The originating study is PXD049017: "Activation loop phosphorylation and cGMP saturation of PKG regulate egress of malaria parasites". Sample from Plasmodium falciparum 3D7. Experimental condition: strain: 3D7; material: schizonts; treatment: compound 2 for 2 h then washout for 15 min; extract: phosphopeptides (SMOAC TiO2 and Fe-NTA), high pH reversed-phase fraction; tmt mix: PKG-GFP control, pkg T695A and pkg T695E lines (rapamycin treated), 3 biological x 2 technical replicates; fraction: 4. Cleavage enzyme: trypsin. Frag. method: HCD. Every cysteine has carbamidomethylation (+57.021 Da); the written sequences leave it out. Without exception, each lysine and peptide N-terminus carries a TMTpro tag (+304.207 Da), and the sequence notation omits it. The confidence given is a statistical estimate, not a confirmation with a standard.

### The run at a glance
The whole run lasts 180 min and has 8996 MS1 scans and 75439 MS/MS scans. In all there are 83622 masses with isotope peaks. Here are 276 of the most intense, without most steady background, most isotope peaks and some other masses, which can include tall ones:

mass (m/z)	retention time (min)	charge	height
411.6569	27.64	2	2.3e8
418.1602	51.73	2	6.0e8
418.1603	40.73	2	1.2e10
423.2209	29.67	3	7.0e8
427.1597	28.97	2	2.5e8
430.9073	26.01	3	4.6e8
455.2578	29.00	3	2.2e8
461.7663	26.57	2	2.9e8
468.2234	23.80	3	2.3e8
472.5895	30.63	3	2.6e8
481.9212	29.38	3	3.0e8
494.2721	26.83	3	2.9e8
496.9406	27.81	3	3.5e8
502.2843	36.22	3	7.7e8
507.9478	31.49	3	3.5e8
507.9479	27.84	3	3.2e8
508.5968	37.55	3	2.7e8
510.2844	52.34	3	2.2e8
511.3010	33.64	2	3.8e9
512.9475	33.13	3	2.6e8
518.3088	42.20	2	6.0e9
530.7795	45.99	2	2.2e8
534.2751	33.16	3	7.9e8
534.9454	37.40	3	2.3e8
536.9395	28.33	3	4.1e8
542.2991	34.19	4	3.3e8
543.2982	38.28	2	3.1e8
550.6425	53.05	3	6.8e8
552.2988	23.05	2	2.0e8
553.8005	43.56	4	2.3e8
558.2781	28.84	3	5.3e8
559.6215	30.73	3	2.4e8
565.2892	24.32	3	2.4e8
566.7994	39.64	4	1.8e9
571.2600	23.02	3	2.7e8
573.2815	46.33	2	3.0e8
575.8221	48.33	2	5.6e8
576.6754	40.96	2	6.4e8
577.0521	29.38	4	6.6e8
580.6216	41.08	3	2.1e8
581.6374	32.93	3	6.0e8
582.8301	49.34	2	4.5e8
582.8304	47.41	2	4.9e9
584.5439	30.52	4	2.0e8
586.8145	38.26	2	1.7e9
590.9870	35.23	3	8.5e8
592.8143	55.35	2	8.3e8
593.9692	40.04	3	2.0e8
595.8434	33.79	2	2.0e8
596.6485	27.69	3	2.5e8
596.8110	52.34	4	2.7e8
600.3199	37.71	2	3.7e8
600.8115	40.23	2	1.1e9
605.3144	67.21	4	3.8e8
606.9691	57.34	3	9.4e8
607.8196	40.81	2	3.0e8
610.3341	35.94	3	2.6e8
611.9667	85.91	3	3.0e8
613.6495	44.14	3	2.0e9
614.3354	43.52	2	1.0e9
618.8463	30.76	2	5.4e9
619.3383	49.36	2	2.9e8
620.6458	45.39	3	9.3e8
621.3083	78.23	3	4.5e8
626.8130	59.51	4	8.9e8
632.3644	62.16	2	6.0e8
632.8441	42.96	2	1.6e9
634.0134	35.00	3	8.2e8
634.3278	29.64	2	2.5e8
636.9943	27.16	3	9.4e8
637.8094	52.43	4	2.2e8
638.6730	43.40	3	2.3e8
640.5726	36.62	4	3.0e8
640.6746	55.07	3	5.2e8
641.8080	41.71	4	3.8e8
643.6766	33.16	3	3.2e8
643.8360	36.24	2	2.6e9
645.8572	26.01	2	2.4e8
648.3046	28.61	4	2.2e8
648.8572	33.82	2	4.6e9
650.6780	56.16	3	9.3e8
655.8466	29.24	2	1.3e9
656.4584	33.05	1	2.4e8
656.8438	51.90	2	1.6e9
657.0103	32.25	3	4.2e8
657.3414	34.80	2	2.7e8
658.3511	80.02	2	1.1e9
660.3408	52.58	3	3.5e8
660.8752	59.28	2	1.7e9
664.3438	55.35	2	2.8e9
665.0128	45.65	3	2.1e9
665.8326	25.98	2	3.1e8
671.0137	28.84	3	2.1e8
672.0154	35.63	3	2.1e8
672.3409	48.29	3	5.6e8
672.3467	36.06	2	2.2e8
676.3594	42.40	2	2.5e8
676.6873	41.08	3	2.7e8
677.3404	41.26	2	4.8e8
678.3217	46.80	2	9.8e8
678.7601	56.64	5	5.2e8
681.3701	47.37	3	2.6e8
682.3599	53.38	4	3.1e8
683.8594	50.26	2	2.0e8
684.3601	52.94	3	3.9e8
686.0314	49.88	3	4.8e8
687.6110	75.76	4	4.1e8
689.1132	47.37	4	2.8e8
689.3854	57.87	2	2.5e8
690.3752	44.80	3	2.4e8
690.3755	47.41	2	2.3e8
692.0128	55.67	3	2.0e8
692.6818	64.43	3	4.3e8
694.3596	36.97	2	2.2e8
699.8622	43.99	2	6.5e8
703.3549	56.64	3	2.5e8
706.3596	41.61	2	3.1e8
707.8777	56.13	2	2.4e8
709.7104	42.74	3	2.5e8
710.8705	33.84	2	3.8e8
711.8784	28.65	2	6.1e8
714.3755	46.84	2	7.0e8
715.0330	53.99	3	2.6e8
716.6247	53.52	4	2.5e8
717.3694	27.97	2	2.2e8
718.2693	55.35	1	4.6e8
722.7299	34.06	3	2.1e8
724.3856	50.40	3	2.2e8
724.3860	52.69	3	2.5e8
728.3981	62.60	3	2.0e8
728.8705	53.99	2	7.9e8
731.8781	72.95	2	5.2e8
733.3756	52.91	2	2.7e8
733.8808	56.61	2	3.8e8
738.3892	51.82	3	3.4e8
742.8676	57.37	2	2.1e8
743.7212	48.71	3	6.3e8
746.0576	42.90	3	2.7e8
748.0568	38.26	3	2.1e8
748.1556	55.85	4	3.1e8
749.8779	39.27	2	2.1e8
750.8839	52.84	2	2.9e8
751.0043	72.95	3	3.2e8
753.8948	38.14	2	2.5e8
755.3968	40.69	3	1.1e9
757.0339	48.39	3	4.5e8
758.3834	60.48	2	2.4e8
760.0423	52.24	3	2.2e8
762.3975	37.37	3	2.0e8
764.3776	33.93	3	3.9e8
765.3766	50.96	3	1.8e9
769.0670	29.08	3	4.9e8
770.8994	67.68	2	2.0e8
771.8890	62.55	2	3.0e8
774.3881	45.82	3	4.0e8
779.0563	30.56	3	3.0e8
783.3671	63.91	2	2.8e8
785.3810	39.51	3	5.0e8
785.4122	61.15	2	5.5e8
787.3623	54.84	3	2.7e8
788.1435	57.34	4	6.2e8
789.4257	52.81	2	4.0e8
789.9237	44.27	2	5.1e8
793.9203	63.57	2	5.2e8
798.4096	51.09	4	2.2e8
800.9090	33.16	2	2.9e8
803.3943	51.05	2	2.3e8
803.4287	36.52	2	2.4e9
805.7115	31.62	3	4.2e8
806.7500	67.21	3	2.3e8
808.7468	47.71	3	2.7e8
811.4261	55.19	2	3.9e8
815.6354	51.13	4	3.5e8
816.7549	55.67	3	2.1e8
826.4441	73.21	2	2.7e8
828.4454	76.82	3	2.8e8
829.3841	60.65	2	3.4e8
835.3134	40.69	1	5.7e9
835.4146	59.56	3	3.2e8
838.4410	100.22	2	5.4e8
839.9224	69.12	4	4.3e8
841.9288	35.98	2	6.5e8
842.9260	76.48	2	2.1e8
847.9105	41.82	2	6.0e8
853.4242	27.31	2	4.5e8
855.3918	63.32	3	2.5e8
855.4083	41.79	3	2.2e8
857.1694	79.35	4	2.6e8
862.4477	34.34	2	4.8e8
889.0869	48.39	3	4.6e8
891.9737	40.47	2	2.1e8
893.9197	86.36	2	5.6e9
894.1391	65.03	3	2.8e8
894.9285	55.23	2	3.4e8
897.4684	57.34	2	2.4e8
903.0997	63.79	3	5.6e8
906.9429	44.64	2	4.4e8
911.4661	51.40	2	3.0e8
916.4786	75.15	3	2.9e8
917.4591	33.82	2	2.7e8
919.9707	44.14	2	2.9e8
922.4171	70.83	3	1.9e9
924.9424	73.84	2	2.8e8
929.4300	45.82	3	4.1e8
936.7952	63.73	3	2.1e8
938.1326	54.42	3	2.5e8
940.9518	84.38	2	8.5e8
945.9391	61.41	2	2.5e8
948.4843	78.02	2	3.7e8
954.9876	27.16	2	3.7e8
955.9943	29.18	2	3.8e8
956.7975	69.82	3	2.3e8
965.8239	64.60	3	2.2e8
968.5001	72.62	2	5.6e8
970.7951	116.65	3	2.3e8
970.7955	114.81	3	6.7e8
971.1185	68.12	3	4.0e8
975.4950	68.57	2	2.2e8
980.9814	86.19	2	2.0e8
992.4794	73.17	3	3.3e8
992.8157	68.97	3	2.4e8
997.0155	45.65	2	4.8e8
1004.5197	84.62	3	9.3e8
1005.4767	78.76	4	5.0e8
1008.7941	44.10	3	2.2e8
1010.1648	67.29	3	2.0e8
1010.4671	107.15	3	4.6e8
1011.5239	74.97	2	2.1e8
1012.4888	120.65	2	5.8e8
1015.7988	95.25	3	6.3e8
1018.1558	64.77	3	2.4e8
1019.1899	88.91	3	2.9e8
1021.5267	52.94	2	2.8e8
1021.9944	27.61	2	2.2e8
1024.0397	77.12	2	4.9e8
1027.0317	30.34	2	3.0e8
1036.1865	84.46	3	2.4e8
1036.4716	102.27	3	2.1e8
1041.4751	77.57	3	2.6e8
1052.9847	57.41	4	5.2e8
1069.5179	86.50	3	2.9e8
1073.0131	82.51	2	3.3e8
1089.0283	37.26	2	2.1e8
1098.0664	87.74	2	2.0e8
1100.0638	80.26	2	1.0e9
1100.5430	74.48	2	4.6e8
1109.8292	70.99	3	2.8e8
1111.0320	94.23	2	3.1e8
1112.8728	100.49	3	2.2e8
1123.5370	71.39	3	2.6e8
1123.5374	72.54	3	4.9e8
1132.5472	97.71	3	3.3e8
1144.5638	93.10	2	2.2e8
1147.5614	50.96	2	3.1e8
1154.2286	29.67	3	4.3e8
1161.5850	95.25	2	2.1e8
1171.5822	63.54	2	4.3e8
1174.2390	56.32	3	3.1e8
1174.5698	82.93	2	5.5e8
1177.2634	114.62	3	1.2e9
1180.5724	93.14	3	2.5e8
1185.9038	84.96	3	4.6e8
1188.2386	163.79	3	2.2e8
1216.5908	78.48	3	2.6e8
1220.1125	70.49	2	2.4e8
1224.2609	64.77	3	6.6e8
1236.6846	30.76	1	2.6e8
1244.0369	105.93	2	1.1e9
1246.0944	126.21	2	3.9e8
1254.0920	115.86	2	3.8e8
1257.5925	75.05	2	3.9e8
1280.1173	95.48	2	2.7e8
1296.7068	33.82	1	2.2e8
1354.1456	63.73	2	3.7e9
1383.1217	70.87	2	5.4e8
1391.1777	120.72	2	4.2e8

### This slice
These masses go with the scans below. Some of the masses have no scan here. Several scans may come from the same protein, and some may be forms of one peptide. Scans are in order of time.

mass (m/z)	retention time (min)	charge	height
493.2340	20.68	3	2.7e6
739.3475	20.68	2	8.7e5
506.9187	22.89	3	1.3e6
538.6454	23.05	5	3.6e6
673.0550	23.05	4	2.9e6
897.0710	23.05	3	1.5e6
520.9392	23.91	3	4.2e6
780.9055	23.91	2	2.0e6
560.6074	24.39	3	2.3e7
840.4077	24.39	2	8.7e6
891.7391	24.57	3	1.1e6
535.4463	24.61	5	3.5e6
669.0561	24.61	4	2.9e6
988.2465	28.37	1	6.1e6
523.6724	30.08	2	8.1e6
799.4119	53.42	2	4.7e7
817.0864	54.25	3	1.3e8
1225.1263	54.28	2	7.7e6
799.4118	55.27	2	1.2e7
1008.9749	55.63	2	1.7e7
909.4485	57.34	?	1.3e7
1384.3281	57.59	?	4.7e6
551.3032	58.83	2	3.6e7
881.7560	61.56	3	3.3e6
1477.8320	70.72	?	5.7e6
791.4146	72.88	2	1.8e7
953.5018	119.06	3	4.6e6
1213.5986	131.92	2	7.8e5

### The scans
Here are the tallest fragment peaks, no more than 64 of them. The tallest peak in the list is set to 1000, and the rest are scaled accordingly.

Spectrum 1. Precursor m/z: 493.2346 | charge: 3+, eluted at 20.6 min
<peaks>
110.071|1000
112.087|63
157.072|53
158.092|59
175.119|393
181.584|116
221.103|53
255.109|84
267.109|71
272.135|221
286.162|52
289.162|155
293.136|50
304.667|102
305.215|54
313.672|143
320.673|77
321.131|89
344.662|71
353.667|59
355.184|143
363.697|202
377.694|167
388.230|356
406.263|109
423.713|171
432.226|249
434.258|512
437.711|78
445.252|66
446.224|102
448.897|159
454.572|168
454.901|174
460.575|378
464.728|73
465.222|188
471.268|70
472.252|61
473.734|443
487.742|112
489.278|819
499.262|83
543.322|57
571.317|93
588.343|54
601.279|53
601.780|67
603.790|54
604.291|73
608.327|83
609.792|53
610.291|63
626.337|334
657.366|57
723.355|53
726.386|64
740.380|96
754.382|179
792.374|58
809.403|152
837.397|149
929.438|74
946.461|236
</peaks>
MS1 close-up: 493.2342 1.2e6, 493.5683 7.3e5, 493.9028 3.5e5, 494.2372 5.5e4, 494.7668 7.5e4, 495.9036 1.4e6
Peptide call: EHS[Phospho]NHTVNR (0.99)
Marked peaks: 175.119 [y1], 289.162 [y2], 388.230 [y3], 489.278 [y4], 626.337 [y5], 313.672 [y5++], 740.380 [y6], 434.258 [b1], 571.317 [b2], 286.162 [b2++], 158.092 [y1-NH3], 272.135 [y2-NH3], 471.268 [y4-H2O], 472.252 [y4-NH3], 608.327 [y5-H2O], 304.667 [y5-H2O++], 723.355 [y6-NH3], 809.403 [y7-H3PO4], 946.461 [y8-H3PO4], 473.734 [y8-H3PO4++], 320.673 [b3-H3PO4++], 754.382 [b4-H3PO4], 377.694 [b4-H3PO4++], 446.224 [b5-H3PO4++], 406.263 [a1], 543.322 [a2], 460.575 [prec-H3PO4+++], 110.071 [imm(H)], 112.087 [imm(R-NH3)], 305.215 [whole tag]

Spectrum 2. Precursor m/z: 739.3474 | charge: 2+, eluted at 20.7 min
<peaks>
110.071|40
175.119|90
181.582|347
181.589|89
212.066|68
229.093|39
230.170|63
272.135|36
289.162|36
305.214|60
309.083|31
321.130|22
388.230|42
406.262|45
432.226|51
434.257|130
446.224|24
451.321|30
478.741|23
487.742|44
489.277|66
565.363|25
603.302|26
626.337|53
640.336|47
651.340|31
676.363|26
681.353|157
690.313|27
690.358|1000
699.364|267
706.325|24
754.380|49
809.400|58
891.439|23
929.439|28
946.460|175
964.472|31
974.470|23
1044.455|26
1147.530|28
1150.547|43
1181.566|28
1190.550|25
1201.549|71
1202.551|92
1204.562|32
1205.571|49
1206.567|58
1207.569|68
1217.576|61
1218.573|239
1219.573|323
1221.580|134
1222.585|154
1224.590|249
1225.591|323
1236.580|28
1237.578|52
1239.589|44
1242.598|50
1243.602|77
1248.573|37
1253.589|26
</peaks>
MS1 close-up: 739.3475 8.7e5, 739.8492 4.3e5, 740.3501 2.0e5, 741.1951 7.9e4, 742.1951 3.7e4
Same neutral mass as scan 1, at another charge and at about the same time. The peaks in common include scan 1's b1, y1, y2, y3, y4 and y5.
Peptide call: EHS[Phospho]NHTVNR (0.99)
Marked peaks: 175.119 [y1], 289.162 [y2], 388.230 [y3], 489.277 [y4], 626.337 [y5], 434.257 [b1], 272.135 [y2-NH3], 809.400 [y7-H3PO4], 946.460 [y8-H3PO4], 640.336 [b3-H3PO4], 754.380 [b4-H3PO4], 891.439 [b5-H3PO4], 446.224 [b5-H3PO4++], 603.302 [b8-H3PO4++], 406.262 [a1], 690.358 [prec-H3PO4++], 110.071 [imm(H)], 305.214 [whole tag]

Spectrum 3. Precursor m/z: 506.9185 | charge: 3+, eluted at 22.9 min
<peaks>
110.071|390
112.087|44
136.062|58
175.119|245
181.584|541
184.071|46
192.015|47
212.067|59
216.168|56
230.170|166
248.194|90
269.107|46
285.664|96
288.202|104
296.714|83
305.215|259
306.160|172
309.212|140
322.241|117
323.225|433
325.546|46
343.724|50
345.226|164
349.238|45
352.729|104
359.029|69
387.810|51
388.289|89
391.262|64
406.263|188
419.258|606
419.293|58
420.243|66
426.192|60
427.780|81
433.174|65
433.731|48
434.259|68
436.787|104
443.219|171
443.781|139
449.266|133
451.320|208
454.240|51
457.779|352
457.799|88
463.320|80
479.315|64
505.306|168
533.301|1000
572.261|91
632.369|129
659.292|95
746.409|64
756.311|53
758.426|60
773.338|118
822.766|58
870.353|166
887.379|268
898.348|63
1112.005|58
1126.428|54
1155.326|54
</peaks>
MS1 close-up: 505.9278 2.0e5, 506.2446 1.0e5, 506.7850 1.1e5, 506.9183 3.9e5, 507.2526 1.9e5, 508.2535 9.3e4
Peptide call: NNVNNSEHMR (0.99)
Marked peaks: 175.119 [y1], 306.160 [y2], 443.219 [y3], 572.261 [y4], 659.292 [y5], 773.338 [y6], 887.379 [y7], 419.258 [b1], 533.301 [b2], 632.369 [b3], 746.409 [b4], 426.192 [y3-NH3], 756.311 [y6-NH3], 870.353 [y7-NH3], 391.262 [a1], 505.306 [a2], 269.107 [internal HM], 110.071 [imm(H)], 112.087 [imm(R-NH3)], 305.215 [whole tag]

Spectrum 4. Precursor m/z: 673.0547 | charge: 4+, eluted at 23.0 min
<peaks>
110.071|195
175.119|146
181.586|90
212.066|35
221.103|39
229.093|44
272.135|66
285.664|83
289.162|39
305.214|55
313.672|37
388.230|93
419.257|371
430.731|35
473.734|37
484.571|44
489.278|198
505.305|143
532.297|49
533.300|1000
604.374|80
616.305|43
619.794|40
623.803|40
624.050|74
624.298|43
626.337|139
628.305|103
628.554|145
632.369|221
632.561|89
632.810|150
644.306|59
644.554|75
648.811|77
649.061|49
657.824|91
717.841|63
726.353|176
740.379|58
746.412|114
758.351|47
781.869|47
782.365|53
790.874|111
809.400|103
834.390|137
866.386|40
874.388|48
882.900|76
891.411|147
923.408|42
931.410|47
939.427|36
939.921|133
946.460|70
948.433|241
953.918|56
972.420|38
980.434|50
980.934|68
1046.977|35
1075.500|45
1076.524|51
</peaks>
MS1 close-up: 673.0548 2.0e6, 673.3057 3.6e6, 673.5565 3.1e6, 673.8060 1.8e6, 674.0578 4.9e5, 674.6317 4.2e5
Compared with scan 1, the neutral mass is about 1211.51 Da heavier. Shared peaks include scan 1's y1, y2, y3, y4, y5, y5++ and y6.
Peptide call: NNVNNSEHM[Oxidation]REHS[Phospho]NHTVNR (0.99)
Marked peaks: 175.119 [y1], 289.162 [y2], 388.230 [y3], 489.278 [y4], 626.337 [y5], 313.672 [y5++], 740.379 [y6], 419.257 [b1], 533.300 [b2], 632.369 [b3], 746.412 [b4], 1076.524 [b7], 272.135 [y2-NH3], 809.400 [y7-H3PO4], 946.460 [y8-H3PO4], 473.734 [y8-H3PO4++], 1075.500 [y9-H3PO4], 616.305 [y10-H3PO4++], 758.351 [y12-H3PO4++], 866.386 [y14-H3PO4++], 923.408 [y15-H3PO4++], 980.434 [y16-H3PO4++], 505.305 [a2], 604.374 [a3], 229.093 [internal NN], 110.071 [imm(H)], 305.214 [whole tag], 980.934 [y16-H3PO4++ M+1]

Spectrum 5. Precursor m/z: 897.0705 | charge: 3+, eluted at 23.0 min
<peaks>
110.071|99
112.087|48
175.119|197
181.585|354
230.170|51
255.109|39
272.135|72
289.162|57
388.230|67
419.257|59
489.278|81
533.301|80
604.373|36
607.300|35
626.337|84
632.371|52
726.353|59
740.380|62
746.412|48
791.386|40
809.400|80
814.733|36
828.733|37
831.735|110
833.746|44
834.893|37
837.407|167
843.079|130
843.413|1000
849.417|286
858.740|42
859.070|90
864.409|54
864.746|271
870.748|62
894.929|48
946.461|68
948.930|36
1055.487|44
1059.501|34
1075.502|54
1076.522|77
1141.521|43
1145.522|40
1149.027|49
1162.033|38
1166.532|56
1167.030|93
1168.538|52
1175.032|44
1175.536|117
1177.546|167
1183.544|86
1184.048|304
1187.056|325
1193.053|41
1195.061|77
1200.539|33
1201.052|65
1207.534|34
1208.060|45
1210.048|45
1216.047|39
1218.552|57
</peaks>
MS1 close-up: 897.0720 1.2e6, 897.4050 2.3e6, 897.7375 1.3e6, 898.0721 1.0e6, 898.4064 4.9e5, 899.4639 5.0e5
The same neutral mass as scan 4, in a different charge state and at about the same time. Recurring here: that scan's b4, b7, y1, y2, y3, y4, y5 and y6.
Peptide call: NNVNNSEHM[Oxidation]REHS[Phospho]NHTVNR (0.99)
Marked peaks: 175.119 [y1], 289.162 [y2], 388.230 [y3], 489.278 [y4], 626.337 [y5], 740.380 [y6], 419.257 [b1], 533.301 [b2], 632.371 [b3], 746.412 [b4], 1076.522 [b7], 607.300 [b8++], 272.135 [y2-NH3], 809.400 [y7-H3PO4], 946.461 [y8-H3PO4], 1075.502 [y9-H3PO4], 1059.501 [b7-NH3], 604.373 [a3], 864.409 [prec-H3PO4+++], 110.071 [imm(H)], 112.087 [imm(R-NH3)]

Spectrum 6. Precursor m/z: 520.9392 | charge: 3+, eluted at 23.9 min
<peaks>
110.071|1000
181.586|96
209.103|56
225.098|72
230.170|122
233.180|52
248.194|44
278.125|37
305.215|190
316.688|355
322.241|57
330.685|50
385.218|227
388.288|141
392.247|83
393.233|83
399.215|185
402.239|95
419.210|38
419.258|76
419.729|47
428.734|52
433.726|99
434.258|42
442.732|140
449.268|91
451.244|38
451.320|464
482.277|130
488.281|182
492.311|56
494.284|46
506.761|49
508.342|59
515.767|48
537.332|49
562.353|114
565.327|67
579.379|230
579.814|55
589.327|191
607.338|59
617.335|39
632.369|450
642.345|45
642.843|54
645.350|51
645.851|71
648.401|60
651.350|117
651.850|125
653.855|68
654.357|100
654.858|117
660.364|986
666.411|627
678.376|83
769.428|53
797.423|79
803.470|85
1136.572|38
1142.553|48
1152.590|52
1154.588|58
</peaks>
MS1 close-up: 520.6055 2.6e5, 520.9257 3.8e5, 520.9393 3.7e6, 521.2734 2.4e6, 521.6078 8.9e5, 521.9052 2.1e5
Peptide call: SGAS[Phospho]AHSQK (0.99)
Marked peaks: 451.320 [y1], 579.379 [y2], 666.411 [y3], 803.470 [y4], 402.239 [y4++], 392.247 [b1], 449.268 [b2], 562.353 [y2-NH3], 648.401 [y3-H2O], 393.233 [y4-H2O++], 589.327 [b4-H3PO4], 660.364 [b5-H3PO4], 797.423 [b6-H3PO4], 399.215 [b6-H3PO4++], 442.732 [b7-H3PO4++], 506.761 [b8-H3PO4++], 492.311 [a3], 488.281 [prec-H3PO4+++], 209.103 [internal AH], 225.098 [internal HS], 110.071 [imm(H)], 305.215 [whole tag]

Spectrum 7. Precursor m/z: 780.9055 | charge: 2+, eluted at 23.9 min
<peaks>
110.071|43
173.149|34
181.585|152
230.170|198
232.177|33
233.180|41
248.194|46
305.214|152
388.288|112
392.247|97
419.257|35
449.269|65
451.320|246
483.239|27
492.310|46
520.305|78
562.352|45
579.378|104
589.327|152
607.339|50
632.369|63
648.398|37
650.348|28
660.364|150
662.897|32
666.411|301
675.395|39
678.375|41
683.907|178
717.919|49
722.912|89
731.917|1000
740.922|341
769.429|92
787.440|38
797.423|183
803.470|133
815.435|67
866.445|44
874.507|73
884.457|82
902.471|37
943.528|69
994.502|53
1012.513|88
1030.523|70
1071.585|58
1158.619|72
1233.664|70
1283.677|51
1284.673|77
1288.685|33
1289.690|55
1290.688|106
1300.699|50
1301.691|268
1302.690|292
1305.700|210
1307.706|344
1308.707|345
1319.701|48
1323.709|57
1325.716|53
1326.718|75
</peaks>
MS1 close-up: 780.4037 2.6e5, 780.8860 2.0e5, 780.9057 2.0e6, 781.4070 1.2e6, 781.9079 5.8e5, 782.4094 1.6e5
The same neutral mass as scan 6, at another charge and at about the same time. The peaks in common include scan 6's b1, b2, y1, y2, y3 and y4.
Peptide call: SGAS[Phospho]AHSQK (0.95)
Marked peaks: 451.320 [y1], 579.378 [y2], 666.411 [y3], 803.470 [y4], 874.507 [y5], 392.247 [b1], 449.269 [b2], 520.305 [b3], 562.352 [y2-NH3], 648.398 [y3-H2O], 943.528 [y6-H3PO4], 1071.585 [y8-H3PO4], 589.327 [b4-H3PO4], 660.364 [b5-H3PO4], 797.423 [b6-H3PO4], 884.457 [b7-H3PO4], 1012.513 [b8-H3PO4], 492.310 [a3], 731.917 [prec-H3PO4++], 110.071 [imm(H)], 305.214 [whole tag]

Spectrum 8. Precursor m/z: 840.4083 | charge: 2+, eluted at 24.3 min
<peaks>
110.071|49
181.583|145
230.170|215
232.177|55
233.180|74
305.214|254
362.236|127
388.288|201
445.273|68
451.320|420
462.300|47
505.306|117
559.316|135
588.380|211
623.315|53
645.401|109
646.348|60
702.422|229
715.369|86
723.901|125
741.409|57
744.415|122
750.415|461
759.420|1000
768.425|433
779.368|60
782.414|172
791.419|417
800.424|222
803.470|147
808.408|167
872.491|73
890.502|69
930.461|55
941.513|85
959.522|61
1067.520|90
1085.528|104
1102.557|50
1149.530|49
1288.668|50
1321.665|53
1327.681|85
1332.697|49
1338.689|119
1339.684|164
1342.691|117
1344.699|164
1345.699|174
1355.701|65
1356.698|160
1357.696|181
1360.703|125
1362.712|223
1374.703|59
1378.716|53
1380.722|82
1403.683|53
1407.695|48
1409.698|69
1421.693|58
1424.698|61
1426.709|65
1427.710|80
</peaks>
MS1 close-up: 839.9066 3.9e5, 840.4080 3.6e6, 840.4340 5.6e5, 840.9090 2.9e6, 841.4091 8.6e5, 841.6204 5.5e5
Peptide call: GM[Oxidation]NS[Phospho]STGGHK (0.85); alternatively GM[Oxidation]NSS[Phospho]TGGHK (0.10)
Marked peaks for the leading candidate: 451.320 [y1], 588.380 [y2], 645.401 [y3], 702.422 [y4], 803.470 [y5], 890.502 [y6], 362.236 [b1], 623.315 [b3], 872.491 [y6-H2O], 959.522 [y7-H3PO4], 445.273 [b2-CH4SO], 559.316 [b3-CH4SO], 779.368 [b5-H3PO4], 791.419 [prec-H3PO4++], 808.408 [prec-CH4SO++], 110.071 [imm(H)], 305.214 [whole tag]

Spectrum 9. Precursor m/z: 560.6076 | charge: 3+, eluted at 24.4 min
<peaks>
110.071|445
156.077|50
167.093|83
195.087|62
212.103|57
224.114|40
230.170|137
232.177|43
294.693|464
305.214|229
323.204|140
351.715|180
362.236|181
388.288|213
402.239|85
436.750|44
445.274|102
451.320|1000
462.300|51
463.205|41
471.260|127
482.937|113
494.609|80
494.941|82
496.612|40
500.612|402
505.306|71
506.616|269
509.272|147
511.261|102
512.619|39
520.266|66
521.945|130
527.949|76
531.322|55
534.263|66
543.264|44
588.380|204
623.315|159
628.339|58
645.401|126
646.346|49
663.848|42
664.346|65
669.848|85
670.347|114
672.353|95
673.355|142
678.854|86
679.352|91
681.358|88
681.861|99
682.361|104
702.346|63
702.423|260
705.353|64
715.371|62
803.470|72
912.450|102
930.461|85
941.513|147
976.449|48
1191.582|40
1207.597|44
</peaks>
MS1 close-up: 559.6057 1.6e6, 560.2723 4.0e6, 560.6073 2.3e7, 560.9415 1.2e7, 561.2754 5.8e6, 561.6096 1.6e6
The same neutral mass as scan 8, at another charge and at about the same time. A modification may sit on another residue here, which would move the fragments between the two sites. Recurring here: scan 8's b1, b3, y1, y2, y3, y4 and y5.
Peptide call: GM[Oxidation]NSS[Phospho]TGGHK (0.90); alternatively GM[Oxidation]NS[Phospho]STGGHK (0.10)
Marked peaks for the leading candidate: 451.320 [y1], 588.380 [y2], 294.693 [y2++], 645.401 [y3], 323.204 [y3++], 702.423 [y4], 351.715 [y4++], 803.470 [y5], 402.239 [y5++], 362.236 [b1], 509.272 [b2], 623.315 [b3], 436.750 [y6-H3PO4++], 445.274 [b2-CH4SO], 646.346 [b4-CH4SO], 527.949 [prec-H3PO4+++], 167.093 [internal GH-CO], 195.087 [internal GH], 110.071 [imm(H)], 305.214 [whole tag]

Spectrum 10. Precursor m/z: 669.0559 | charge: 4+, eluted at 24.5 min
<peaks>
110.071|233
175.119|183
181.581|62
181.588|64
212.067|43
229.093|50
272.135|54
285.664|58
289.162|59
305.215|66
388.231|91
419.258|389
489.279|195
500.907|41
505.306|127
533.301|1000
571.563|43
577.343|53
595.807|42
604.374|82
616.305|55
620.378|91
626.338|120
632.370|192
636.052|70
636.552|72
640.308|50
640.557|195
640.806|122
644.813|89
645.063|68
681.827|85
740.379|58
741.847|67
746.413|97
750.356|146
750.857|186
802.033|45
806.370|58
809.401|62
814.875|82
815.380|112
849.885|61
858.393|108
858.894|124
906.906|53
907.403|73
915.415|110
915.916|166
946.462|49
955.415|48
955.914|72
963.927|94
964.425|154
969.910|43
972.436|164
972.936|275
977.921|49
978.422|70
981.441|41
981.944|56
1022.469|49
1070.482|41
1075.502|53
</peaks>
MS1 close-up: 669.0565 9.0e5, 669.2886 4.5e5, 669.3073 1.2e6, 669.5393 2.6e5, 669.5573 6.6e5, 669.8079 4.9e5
Against scan 5, this peptide measures about 16.00 Da lighter. Shared peaks include that scan's b3, b4, y1, y2, y3, y4, y5 and y6.
Peptide call: NNVNNSEHMREHS[Phospho]NHTVNR (0.99)
Marked peaks: 175.119 [y1], 289.162 [y2], 388.231 [y3], 489.279 [y4], 626.338 [y5], 740.379 [y6], 419.258 [b1], 533.301 [b2], 632.370 [b3], 746.413 [b4], 272.135 [y2-NH3], 809.401 [y7-H3PO4], 946.462 [y8-H3PO4], 1075.502 [y9-H3PO4], 616.305 [y10-H3PO4++], 681.827 [y11-H3PO4++], 750.356 [y12-H3PO4++], 814.875 [y13-H3PO4++], 858.393 [y14-H3PO4++], 915.415 [y15-H3PO4++], 972.436 [y16-H3PO4++], 505.306 [a2], 604.374 [a3], 229.093 [internal NN], 110.071 [imm(H)], 305.215 [whole tag], 750.857 [y12-H3PO4++ M+1], 815.380 [y13-H3PO4++ M+1], 858.894 [y14-H3PO4++ M+1], 915.916 [y15-H3PO4++ M+1], 972.936 [y16-H3PO4++ M+1]

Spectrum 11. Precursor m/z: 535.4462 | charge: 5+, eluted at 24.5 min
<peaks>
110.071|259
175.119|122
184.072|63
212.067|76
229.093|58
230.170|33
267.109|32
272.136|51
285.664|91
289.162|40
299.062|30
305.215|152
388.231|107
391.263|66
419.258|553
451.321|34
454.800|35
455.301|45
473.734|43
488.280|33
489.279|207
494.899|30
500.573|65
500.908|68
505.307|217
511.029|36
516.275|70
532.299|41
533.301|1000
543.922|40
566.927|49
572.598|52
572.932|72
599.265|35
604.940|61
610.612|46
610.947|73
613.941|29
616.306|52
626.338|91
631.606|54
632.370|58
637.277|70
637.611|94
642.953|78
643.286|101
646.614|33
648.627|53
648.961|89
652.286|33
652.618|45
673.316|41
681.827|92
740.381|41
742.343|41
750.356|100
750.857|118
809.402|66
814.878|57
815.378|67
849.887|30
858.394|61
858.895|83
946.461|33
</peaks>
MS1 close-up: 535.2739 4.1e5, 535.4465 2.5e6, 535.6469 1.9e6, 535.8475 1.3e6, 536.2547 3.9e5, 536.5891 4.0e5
Same neutral mass as scan 10, in a different charge state and at about the same time. Shared peaks include that scan's b2, b3, y1, y2, y3, y4, y5 and y6.
Peptide call: NNVNNSEHMREHS[Phospho]NHTVNR (0.99)
Marked peaks: 175.119 [y1], 289.162 [y2], 388.231 [y3], 489.279 [y4], 626.338 [y5], 740.381 [y6], 419.258 [b1], 533.301 [b2], 632.370 [b3], 272.136 [y2-NH3], 809.402 [y7-H3PO4], 946.461 [y8-H3PO4], 473.734 [y8-H3PO4++], 616.306 [y10-H3PO4++], 681.827 [y11-H3PO4++], 750.356 [y12-H3PO4++], 814.878 [y13-H3PO4++], 858.394 [y14-H3PO4++], 516.275 [b2-NH3], 391.263 [a1], 505.307 [a2], 229.093 [internal NN], 267.109 [internal EH], 110.071 [imm(H)], 305.215 [whole tag], 750.857 [y12-H3PO4++ M+1], 815.378 [y13-H3PO4++ M+1], 858.895 [y14-H3PO4++ M+1]

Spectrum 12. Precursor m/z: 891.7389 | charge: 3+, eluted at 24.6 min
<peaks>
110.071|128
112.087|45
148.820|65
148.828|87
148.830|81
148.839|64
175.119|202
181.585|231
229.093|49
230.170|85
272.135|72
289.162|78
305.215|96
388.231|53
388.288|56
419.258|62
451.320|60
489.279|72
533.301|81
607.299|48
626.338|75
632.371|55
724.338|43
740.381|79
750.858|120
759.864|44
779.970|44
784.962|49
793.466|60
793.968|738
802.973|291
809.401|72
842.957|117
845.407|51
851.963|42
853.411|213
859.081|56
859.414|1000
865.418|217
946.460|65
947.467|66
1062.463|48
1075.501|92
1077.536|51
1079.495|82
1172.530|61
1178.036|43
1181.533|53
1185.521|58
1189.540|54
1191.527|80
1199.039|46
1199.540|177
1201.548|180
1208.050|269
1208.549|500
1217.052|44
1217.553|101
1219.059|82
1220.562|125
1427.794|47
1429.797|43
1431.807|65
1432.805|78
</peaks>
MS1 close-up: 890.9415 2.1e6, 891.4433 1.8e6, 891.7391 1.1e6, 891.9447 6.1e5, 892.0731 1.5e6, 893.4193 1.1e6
Same neutral mass as scan 11, at another charge and at about the same time. Recurring here: scan 11's b2, b3, y1, y2, y3, y4, y5 and y6.
Peptide call: NNVNNSEHMREHS[Phospho]NHTVNR (0.99)
Marked peaks: 175.119 [y1], 289.162 [y2], 388.231 [y3], 489.279 [y4], 626.338 [y5], 740.381 [y6], 419.258 [b1], 533.301 [b2], 632.371 [b3], 607.299 [b8++], 272.135 [y2-NH3], 809.401 [y7-H3PO4], 946.460 [y8-H3PO4], 1075.501 [y9-H3PO4], 859.081 [prec-H3PO4+++], 110.071 [imm(H)], 112.087 [imm(R-NH3)], 305.215 [whole tag], 947.467 [y8-H3PO4 M+1]

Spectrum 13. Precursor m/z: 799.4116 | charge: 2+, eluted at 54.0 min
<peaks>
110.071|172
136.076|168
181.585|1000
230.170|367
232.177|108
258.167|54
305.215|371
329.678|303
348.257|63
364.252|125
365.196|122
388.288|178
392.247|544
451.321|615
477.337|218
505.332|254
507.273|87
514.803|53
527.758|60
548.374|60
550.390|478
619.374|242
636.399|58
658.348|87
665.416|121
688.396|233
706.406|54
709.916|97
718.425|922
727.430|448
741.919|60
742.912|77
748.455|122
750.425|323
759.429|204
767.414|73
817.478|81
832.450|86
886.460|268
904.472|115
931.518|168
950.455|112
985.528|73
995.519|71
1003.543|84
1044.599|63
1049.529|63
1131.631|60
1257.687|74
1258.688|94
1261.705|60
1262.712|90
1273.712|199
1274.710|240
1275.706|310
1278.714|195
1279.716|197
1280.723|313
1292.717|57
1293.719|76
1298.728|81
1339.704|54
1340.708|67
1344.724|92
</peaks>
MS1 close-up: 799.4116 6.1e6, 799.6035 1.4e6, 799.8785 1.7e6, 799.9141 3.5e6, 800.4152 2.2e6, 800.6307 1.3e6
Peptide call: SINS[Phospho]M[Oxidation]DVK (0.99)
Marked peaks: 451.321 [y1], 550.390 [y2], 665.416 [y3], 392.247 [b1], 505.332 [b2], 619.374 [b3], 748.455 [y4-CH4SO], 995.519 [y6-H3PO4], 688.396 [b4-H3PO4], 950.455 [b6-H3PO4], 1049.529 [b7-H3PO4], 364.252 [a1], 477.337 [a2], 750.425 [prec-H3PO4++], 767.414 [prec-CH4SO++], 305.215 [whole tag]

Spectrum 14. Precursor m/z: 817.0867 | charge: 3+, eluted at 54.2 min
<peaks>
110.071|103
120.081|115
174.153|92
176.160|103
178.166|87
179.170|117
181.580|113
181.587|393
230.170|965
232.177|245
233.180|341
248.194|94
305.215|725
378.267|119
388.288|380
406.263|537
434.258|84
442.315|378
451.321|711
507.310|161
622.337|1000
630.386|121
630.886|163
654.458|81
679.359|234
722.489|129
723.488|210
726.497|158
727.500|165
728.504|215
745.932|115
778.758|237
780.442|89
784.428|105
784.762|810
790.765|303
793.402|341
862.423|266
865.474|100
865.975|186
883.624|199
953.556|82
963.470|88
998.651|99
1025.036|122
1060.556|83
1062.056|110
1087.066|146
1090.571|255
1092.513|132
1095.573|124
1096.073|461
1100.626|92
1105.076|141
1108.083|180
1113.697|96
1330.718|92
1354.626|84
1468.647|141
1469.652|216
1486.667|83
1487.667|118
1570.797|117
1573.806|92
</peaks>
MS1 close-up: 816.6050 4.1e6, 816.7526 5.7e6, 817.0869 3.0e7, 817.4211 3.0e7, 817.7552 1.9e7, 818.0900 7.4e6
Peptide call: TTDGNS[Phospho]TEFNDKK (0.80); alternatively TTDGNST[Phospho]EFNDKK (0.20)
Marked peaks for the leading candidate: 451.321 [y1], 883.624 [y2], 442.315 [y2++], 998.651 [y3], 630.386 [y5++], 406.263 [b1], 507.310 [b2], 622.337 [b3], 679.359 [b4], 793.402 [b5], 865.474 [y10-H3PO4++], 862.423 [b6-H3PO4], 963.470 [b7-H3PO4], 1092.513 [b8-H3PO4], 1468.647 [b11-H3PO4], 378.267 [a1], 784.428 [prec-H3PO4+++], 120.081 [imm(F)], 305.215 [whole tag], 630.886 [y5++ M+1], 865.975 [y10-H3PO4++ M+1], 1469.652 [b11-H3PO4 M+1]

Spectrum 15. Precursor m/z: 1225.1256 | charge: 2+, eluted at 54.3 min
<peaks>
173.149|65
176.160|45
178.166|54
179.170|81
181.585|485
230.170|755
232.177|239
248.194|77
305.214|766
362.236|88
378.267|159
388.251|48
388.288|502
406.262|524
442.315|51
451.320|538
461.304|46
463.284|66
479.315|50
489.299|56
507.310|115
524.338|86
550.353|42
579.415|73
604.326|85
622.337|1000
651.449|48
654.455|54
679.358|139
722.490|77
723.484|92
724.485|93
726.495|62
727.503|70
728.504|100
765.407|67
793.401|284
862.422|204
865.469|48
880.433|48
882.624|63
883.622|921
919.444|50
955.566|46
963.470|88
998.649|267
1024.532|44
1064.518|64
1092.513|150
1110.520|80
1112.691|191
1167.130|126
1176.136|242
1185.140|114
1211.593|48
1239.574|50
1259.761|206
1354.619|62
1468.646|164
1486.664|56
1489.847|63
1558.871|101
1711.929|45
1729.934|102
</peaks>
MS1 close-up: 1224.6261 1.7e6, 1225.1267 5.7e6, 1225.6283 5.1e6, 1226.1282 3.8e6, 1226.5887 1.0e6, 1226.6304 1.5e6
Peptide call: TTDGNS[Phospho]TEFNDKK (0.60); alternatively TTDGNST[Phospho]EFNDKK (0.40)
Marked peaks for the leading candidate: 451.320 [y1], 883.622 [y2], 998.649 [y3], 1112.691 [y4], 1259.761 [y5], 1489.847 [y7], 406.262 [b1], 507.310 [b2], 622.337 [b3], 679.358 [b4], 793.401 [b5], 1558.871 [y8-H3PO4], 1729.934 [y10-H3PO4], 865.469 [y10-H3PO4++], 489.299 [b2-H2O], 604.326 [b3-H2O], 862.422 [b6-H3PO4], 963.470 [b7-H3PO4], 1092.513 [b8-H3PO4], 1239.574 [b9-H3PO4], 1468.646 [b11-H3PO4], 378.267 [a1], 479.315 [a2], 765.407 [a5], 1176.136 [prec-H3PO4++], 305.214 [whole tag]

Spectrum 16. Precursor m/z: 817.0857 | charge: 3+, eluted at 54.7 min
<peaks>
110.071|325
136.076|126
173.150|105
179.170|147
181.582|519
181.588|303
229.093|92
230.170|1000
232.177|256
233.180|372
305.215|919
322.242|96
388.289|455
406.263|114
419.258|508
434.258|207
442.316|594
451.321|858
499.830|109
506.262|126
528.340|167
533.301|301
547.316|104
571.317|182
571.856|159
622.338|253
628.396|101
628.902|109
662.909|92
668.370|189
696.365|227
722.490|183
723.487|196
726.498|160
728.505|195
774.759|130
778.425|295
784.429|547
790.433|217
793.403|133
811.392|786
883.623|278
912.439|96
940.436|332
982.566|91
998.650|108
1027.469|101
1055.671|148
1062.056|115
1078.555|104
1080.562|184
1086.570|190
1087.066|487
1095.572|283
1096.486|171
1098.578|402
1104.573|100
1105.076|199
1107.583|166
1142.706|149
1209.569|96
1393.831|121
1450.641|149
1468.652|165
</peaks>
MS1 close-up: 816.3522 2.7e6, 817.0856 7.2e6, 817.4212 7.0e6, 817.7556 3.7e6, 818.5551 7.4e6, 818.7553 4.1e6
Peptide call: TTDGNS[Phospho]TEFNDKK (0.65); alternatively TTDGNST[Phospho]EFNDKK (0.35)
Marked peaks for the leading candidate: 451.321 [y1], 883.623 [y2], 442.316 [y2++], 998.650 [y3], 499.830 [y3++], 406.263 [b1], 622.338 [b3], 793.403 [b5], 1468.652 [b11-H3PO4], 784.429 [prec-H3PO4+++], 305.215 [whole tag]

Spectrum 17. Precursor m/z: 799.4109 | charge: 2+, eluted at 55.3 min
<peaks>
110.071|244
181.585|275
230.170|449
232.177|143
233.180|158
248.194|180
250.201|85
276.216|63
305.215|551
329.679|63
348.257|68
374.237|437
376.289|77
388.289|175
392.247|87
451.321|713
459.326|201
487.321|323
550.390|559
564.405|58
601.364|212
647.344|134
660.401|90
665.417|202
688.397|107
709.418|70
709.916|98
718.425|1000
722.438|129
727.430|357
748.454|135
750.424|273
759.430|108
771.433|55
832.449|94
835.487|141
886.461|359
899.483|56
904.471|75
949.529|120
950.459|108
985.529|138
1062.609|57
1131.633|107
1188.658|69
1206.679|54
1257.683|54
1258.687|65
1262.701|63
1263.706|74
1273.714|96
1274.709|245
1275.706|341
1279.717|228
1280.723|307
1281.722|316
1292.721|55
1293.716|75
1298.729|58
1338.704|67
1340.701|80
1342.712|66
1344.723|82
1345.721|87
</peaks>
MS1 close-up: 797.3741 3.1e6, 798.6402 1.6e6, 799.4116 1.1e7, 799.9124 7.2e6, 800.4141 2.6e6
The same precursor as scan 13. A modification may sit on another residue here, which would move the fragments between the two sites. The peaks in common include scan 13's y1, y2 and y3.
Peptide call: S[Phospho]INSM[Oxidation]DVK (0.99)
Marked peaks: 451.321 [y1], 550.390 [y2], 665.417 [y3], 899.483 [y5], 748.454 [y4-CH4SO], 835.487 [y5-CH4SO], 949.529 [y6-CH4SO], 1062.609 [y7-CH4SO], 487.321 [b2-H3PO4], 601.364 [b3-H3PO4], 688.397 [b4-H3PO4], 950.459 [b6-H3PO4], 750.424 [prec-H3PO4++], 305.215 [whole tag]

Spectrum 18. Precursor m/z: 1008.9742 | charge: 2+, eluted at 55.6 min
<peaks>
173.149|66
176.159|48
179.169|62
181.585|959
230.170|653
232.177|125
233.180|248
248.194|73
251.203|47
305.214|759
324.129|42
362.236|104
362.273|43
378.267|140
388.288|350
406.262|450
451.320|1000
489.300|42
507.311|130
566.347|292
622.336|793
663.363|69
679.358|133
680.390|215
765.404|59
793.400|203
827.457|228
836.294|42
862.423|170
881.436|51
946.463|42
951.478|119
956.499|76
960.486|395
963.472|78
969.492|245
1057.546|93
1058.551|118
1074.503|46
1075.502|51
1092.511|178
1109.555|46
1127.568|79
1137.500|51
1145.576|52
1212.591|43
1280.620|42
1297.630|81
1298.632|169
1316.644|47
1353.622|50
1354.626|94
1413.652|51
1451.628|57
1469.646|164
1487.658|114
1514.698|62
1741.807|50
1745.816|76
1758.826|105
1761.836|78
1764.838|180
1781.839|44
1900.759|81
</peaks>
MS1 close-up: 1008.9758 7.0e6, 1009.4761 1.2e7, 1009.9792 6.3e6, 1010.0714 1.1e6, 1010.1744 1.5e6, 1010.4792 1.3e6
Peptide call: TTDGNS[Phospho]TEFNDK (0.95)
Marked peaks: 451.320 [y1], 566.347 [y2], 680.390 [y3], 827.457 [y4], 956.499 [y5], 1057.546 [y6], 406.262 [b1], 507.311 [b2], 622.336 [b3], 679.358 [b4], 793.400 [b5], 663.363 [y3-NH3], 1297.630 [y9-H3PO4], 489.300 [b2-H2O], 862.423 [b6-H3PO4], 963.472 [b7-H3PO4], 1092.511 [b8-H3PO4], 1353.622 [b10-H3PO4], 378.267 [a1], 765.404 [a5], 305.214 [whole tag], 1058.551 [y6 M+1]

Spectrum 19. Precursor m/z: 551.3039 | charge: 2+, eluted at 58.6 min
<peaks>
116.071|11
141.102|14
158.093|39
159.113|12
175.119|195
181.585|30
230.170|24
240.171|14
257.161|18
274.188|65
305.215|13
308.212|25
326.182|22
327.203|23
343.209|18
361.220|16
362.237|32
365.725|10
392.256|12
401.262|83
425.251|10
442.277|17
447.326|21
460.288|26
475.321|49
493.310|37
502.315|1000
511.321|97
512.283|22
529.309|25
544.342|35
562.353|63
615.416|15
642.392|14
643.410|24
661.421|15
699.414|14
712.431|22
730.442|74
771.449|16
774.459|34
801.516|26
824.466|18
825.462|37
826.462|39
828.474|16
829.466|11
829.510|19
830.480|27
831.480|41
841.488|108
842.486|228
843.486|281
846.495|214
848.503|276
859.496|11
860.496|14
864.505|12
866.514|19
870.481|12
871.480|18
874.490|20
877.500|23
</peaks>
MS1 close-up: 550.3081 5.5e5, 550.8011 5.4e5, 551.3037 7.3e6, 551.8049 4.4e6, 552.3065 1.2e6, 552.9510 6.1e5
Peptide call: GISVS[Phospho]VR (0.90); alternatively GIS[Phospho]VSVR (0.10)
Marked peaks for the leading candidate: 175.119 [y1], 274.188 [y2], 362.237 [b1], 475.321 [b2], 562.353 [b3], 661.421 [b4], 158.093 [y1-NH3], 257.161 [y2-NH3], 343.209 [y3-H3PO4], 442.277 [y4-H3PO4], 529.309 [y5-H3PO4], 642.392 [y6-H3PO4], 544.342 [b3-H2O], 643.410 [b4-H2O], 730.442 [b5-H3PO4], 829.510 [b6-H3PO4], 447.326 [a2], 502.315 [prec-H3PO4++], 305.215 [whole tag]

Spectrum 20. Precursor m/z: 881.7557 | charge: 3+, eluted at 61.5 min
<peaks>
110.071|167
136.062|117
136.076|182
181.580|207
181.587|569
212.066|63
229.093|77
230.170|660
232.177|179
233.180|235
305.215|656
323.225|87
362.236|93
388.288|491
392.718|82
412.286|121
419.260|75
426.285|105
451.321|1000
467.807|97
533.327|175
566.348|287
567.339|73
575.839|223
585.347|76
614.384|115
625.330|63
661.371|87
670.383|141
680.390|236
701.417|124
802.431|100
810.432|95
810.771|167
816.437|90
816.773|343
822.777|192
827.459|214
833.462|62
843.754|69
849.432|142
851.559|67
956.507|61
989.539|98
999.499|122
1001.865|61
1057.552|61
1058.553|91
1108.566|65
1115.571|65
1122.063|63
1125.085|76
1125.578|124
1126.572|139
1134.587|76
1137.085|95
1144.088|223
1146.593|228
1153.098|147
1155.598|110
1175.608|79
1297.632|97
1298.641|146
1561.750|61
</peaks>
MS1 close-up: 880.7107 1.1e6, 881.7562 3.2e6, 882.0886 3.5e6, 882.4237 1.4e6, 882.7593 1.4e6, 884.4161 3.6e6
Compared with scan 18, the neutral mass is about 626.31 Da heavier. Shared peaks include that scan's y1, y2, y3, y4, y5 and y6.
Peptide call: GGKT[Phospho]TDGNS[Phospho]TEFNDK (0.80); alternatively GGKTT[Phospho]DGNS[Phospho]TEFNDK (0.15)
Marked peaks for the leading candidate: 451.321 [y1], 566.348 [y2], 680.390 [y3], 827.459 [y4], 956.507 [y5], 1057.552 [y6], 362.236 [b1], 419.260 [b2], 851.559 [b3], 426.285 [b3++], 810.432 [y4-NH3], 1126.572 [y7-H3PO4], 1297.632 [y9-H3PO4], 467.807 [b4-H3PO4++], 575.839 [b6-H3PO4++], 661.371 [b8-H3PO4++], 305.215 [whole tag], 1298.641 [y9-H3PO4 M+1]

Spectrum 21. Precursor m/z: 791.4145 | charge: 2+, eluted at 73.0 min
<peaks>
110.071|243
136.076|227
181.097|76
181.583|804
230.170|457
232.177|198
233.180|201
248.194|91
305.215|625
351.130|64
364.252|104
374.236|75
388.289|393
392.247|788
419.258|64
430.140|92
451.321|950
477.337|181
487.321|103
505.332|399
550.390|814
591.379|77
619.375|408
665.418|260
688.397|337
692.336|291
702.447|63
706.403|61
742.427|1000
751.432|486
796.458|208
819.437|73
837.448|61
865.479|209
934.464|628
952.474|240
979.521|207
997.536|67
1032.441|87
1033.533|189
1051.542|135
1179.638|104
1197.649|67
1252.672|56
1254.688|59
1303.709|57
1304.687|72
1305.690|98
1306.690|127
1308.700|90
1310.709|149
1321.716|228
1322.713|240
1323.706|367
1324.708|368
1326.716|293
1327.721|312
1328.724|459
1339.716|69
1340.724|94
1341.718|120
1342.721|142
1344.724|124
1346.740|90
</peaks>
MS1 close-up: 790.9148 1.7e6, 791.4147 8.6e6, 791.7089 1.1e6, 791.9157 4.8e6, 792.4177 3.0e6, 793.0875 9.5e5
Relative to scan 17, the neutral mass is about 15.99 Da lighter. Recurring here: that scan's y1, y2 and y3.
Peptide call: SINS[Phospho]MDVK (0.99)
Marked peaks: 451.321 [y1], 550.390 [y2], 665.418 [y3], 796.458 [y4], 392.247 [b1], 505.332 [b2], 619.375 [b3], 1032.441 [b6], 865.479 [y5-H3PO4], 979.521 [y6-H3PO4], 487.321 [b2-H2O], 688.397 [b4-H3PO4], 819.437 [b5-H3PO4], 934.464 [b6-H3PO4], 1033.533 [b7-H3PO4], 364.252 [a1], 477.337 [a2], 591.379 [a3], 742.427 [prec-H3PO4++], 305.215 [whole tag]

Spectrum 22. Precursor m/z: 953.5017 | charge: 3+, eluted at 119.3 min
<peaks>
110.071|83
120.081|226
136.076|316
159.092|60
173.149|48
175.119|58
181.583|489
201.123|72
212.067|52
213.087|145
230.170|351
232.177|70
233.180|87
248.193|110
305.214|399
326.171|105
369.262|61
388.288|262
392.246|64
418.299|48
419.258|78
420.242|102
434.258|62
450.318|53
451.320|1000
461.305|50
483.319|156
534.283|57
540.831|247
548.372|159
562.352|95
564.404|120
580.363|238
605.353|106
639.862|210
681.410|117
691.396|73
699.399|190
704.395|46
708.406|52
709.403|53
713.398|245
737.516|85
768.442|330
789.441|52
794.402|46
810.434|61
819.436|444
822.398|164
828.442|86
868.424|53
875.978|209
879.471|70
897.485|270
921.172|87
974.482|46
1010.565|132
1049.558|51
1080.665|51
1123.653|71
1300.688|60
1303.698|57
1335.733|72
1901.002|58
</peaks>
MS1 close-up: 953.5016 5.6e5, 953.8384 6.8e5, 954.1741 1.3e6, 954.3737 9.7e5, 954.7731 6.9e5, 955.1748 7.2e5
Peptide call: KIDDES[Phospho]FPDLLESTEK (0.99)
Marked peaks: 451.320 [y1], 580.363 [y2], 681.410 [y3], 768.442 [y4], 897.485 [y5], 1010.565 [y6], 1123.653 [y7], 1335.733 [y9], 737.516 [b1], 369.262 [b1++], 483.319 [b3++], 1080.665 [b4], 540.831 [b4++], 605.353 [b5++], 868.424 [b9++], 562.352 [y2-H2O], 879.471 [y5-H2O], 639.862 [b6-H3PO4++], 713.398 [b7-H3PO4++], 819.436 [b9-H3PO4++], 875.978 [b10-H3PO4++], 213.087 [internal PD], 326.171 [internal PDL], 120.081 [imm(F)], 305.214 [whole tag]

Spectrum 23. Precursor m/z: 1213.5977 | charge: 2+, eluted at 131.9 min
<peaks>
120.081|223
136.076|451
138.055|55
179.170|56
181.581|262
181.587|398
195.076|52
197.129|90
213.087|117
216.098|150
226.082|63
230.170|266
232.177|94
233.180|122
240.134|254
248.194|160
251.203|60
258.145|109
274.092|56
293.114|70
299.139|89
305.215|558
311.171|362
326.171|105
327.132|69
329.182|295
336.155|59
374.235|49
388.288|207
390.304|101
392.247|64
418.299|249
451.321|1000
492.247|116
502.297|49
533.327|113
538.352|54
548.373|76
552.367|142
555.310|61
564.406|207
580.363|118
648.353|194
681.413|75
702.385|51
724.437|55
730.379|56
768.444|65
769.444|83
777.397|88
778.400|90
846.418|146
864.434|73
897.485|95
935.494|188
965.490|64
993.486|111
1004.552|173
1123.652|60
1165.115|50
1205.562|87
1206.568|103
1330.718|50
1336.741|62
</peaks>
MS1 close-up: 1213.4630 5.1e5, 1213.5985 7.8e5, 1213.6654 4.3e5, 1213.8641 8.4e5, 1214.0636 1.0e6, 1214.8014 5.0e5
Relative to scan 22, this peptide measures about 432.30 Da lighter. Recurring here: scan 22's y1, y2, y3, y4, y5 and y7. Shifted by that mass: that scan's b4 to 648.353 (b3 here).
Peptide call: IDDES[Phospho]FPDLLESTEK (0.99)
Marked peaks: 451.321 [y1], 580.363 [y2], 681.413 [y3], 768.444 [y4], 897.485 [y5], 1123.652 [y7], 418.299 [b1], 533.327 [b2], 648.353 [b3], 777.397 [b4], 846.418 [b5-H3PO4], 993.486 [b6-H3PO4], 1205.562 [b8-H3PO4], 390.304 [a1], 326.171 [internal PDL], 120.081 [imm(F)], 305.215 [whole tag], 1206.568 [b8-H3PO4 M+1]

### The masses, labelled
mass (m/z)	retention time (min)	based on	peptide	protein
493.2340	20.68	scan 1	EHS[Phospho]NHTVNR	MAL13P1.336
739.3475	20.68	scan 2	EHS[Phospho]NHTVNR	MAL13P1.336
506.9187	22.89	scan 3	NNVNNSEHMR	MAL13P1.336
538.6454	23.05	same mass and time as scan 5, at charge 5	NNVNNSEHM[Oxidation]REHS[Phospho]NHTVNR	MAL13P1.336
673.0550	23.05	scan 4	NNVNNSEHM[Oxidation]REHS[Phospho]NHTVNR	MAL13P1.336
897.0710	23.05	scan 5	NNVNNSEHM[Oxidation]REHS[Phospho]NHTVNR	MAL13P1.336
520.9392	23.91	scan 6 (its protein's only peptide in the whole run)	SGAS[Phospho]AHSQK	Proteasome subunit beta type-6, putative (Q8I0U7) (rests on one peptide)
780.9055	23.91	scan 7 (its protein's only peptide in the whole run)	SGAS[Phospho]AHSQK	Proteasome subunit beta type-6, putative (Q8I0U7) (rests on one peptide)
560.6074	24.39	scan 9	GM[Oxidation]NSS[Phospho]TGGHK (site uncertain)	MAL13P1.336
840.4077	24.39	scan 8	GM[Oxidation]NS[Phospho]STGGHK (site uncertain)	MAL13P1.336
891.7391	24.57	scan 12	NNVNNSEHMREHS[Phospho]NHTVNR	MAL13P1.336
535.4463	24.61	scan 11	NNVNNSEHMREHS[Phospho]NHTVNR	MAL13P1.336
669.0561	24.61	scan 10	NNVNNSEHMREHS[Phospho]NHTVNR	MAL13P1.336
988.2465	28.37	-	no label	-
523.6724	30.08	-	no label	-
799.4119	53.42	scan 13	SINS[Phospho]M[Oxidation]DVK	MAL13P1.336
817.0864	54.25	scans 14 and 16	TTDGNS[Phospho]TEFNDKK (site uncertain)	MAL13P1.336
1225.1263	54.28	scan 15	TTDGNS[Phospho]TEFNDKK (site uncertain)	MAL13P1.336
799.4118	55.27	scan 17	S[Phospho]INSM[Oxidation]DVK	MAL13P1.336
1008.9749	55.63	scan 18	TTDGNS[Phospho]TEFNDK	MAL13P1.336
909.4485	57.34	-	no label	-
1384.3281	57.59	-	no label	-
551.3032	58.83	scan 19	GISVS[Phospho]VR (site uncertain)	MAL13P1.336
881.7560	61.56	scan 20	GGKT[Phospho]TDGNS[Phospho]TEFNDK (site uncertain)	MAL13P1.336
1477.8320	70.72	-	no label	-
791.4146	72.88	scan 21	SINS[Phospho]MDVK	MAL13P1.336
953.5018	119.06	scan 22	KIDDES[Phospho]FPDLLESTEK	MAL13P1.336
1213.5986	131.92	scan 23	IDDES[Phospho]FPDLLESTEK	MAL13P1.336

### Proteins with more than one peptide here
- Scans 1, 2, 3, 4, 5, 8, 9, 10, 11, 12, 13, 14, 15, 16, 17, 18, 19, 20, 21, 22 and 23: 11 peptides of Uncharacterized protein MAL13P1.336 (MAL13P1.336, Q8ID39). These scans cover residues 62-68, 103-118, 154-169, 326-344, 596-605 and 657-664 of its 685 residues.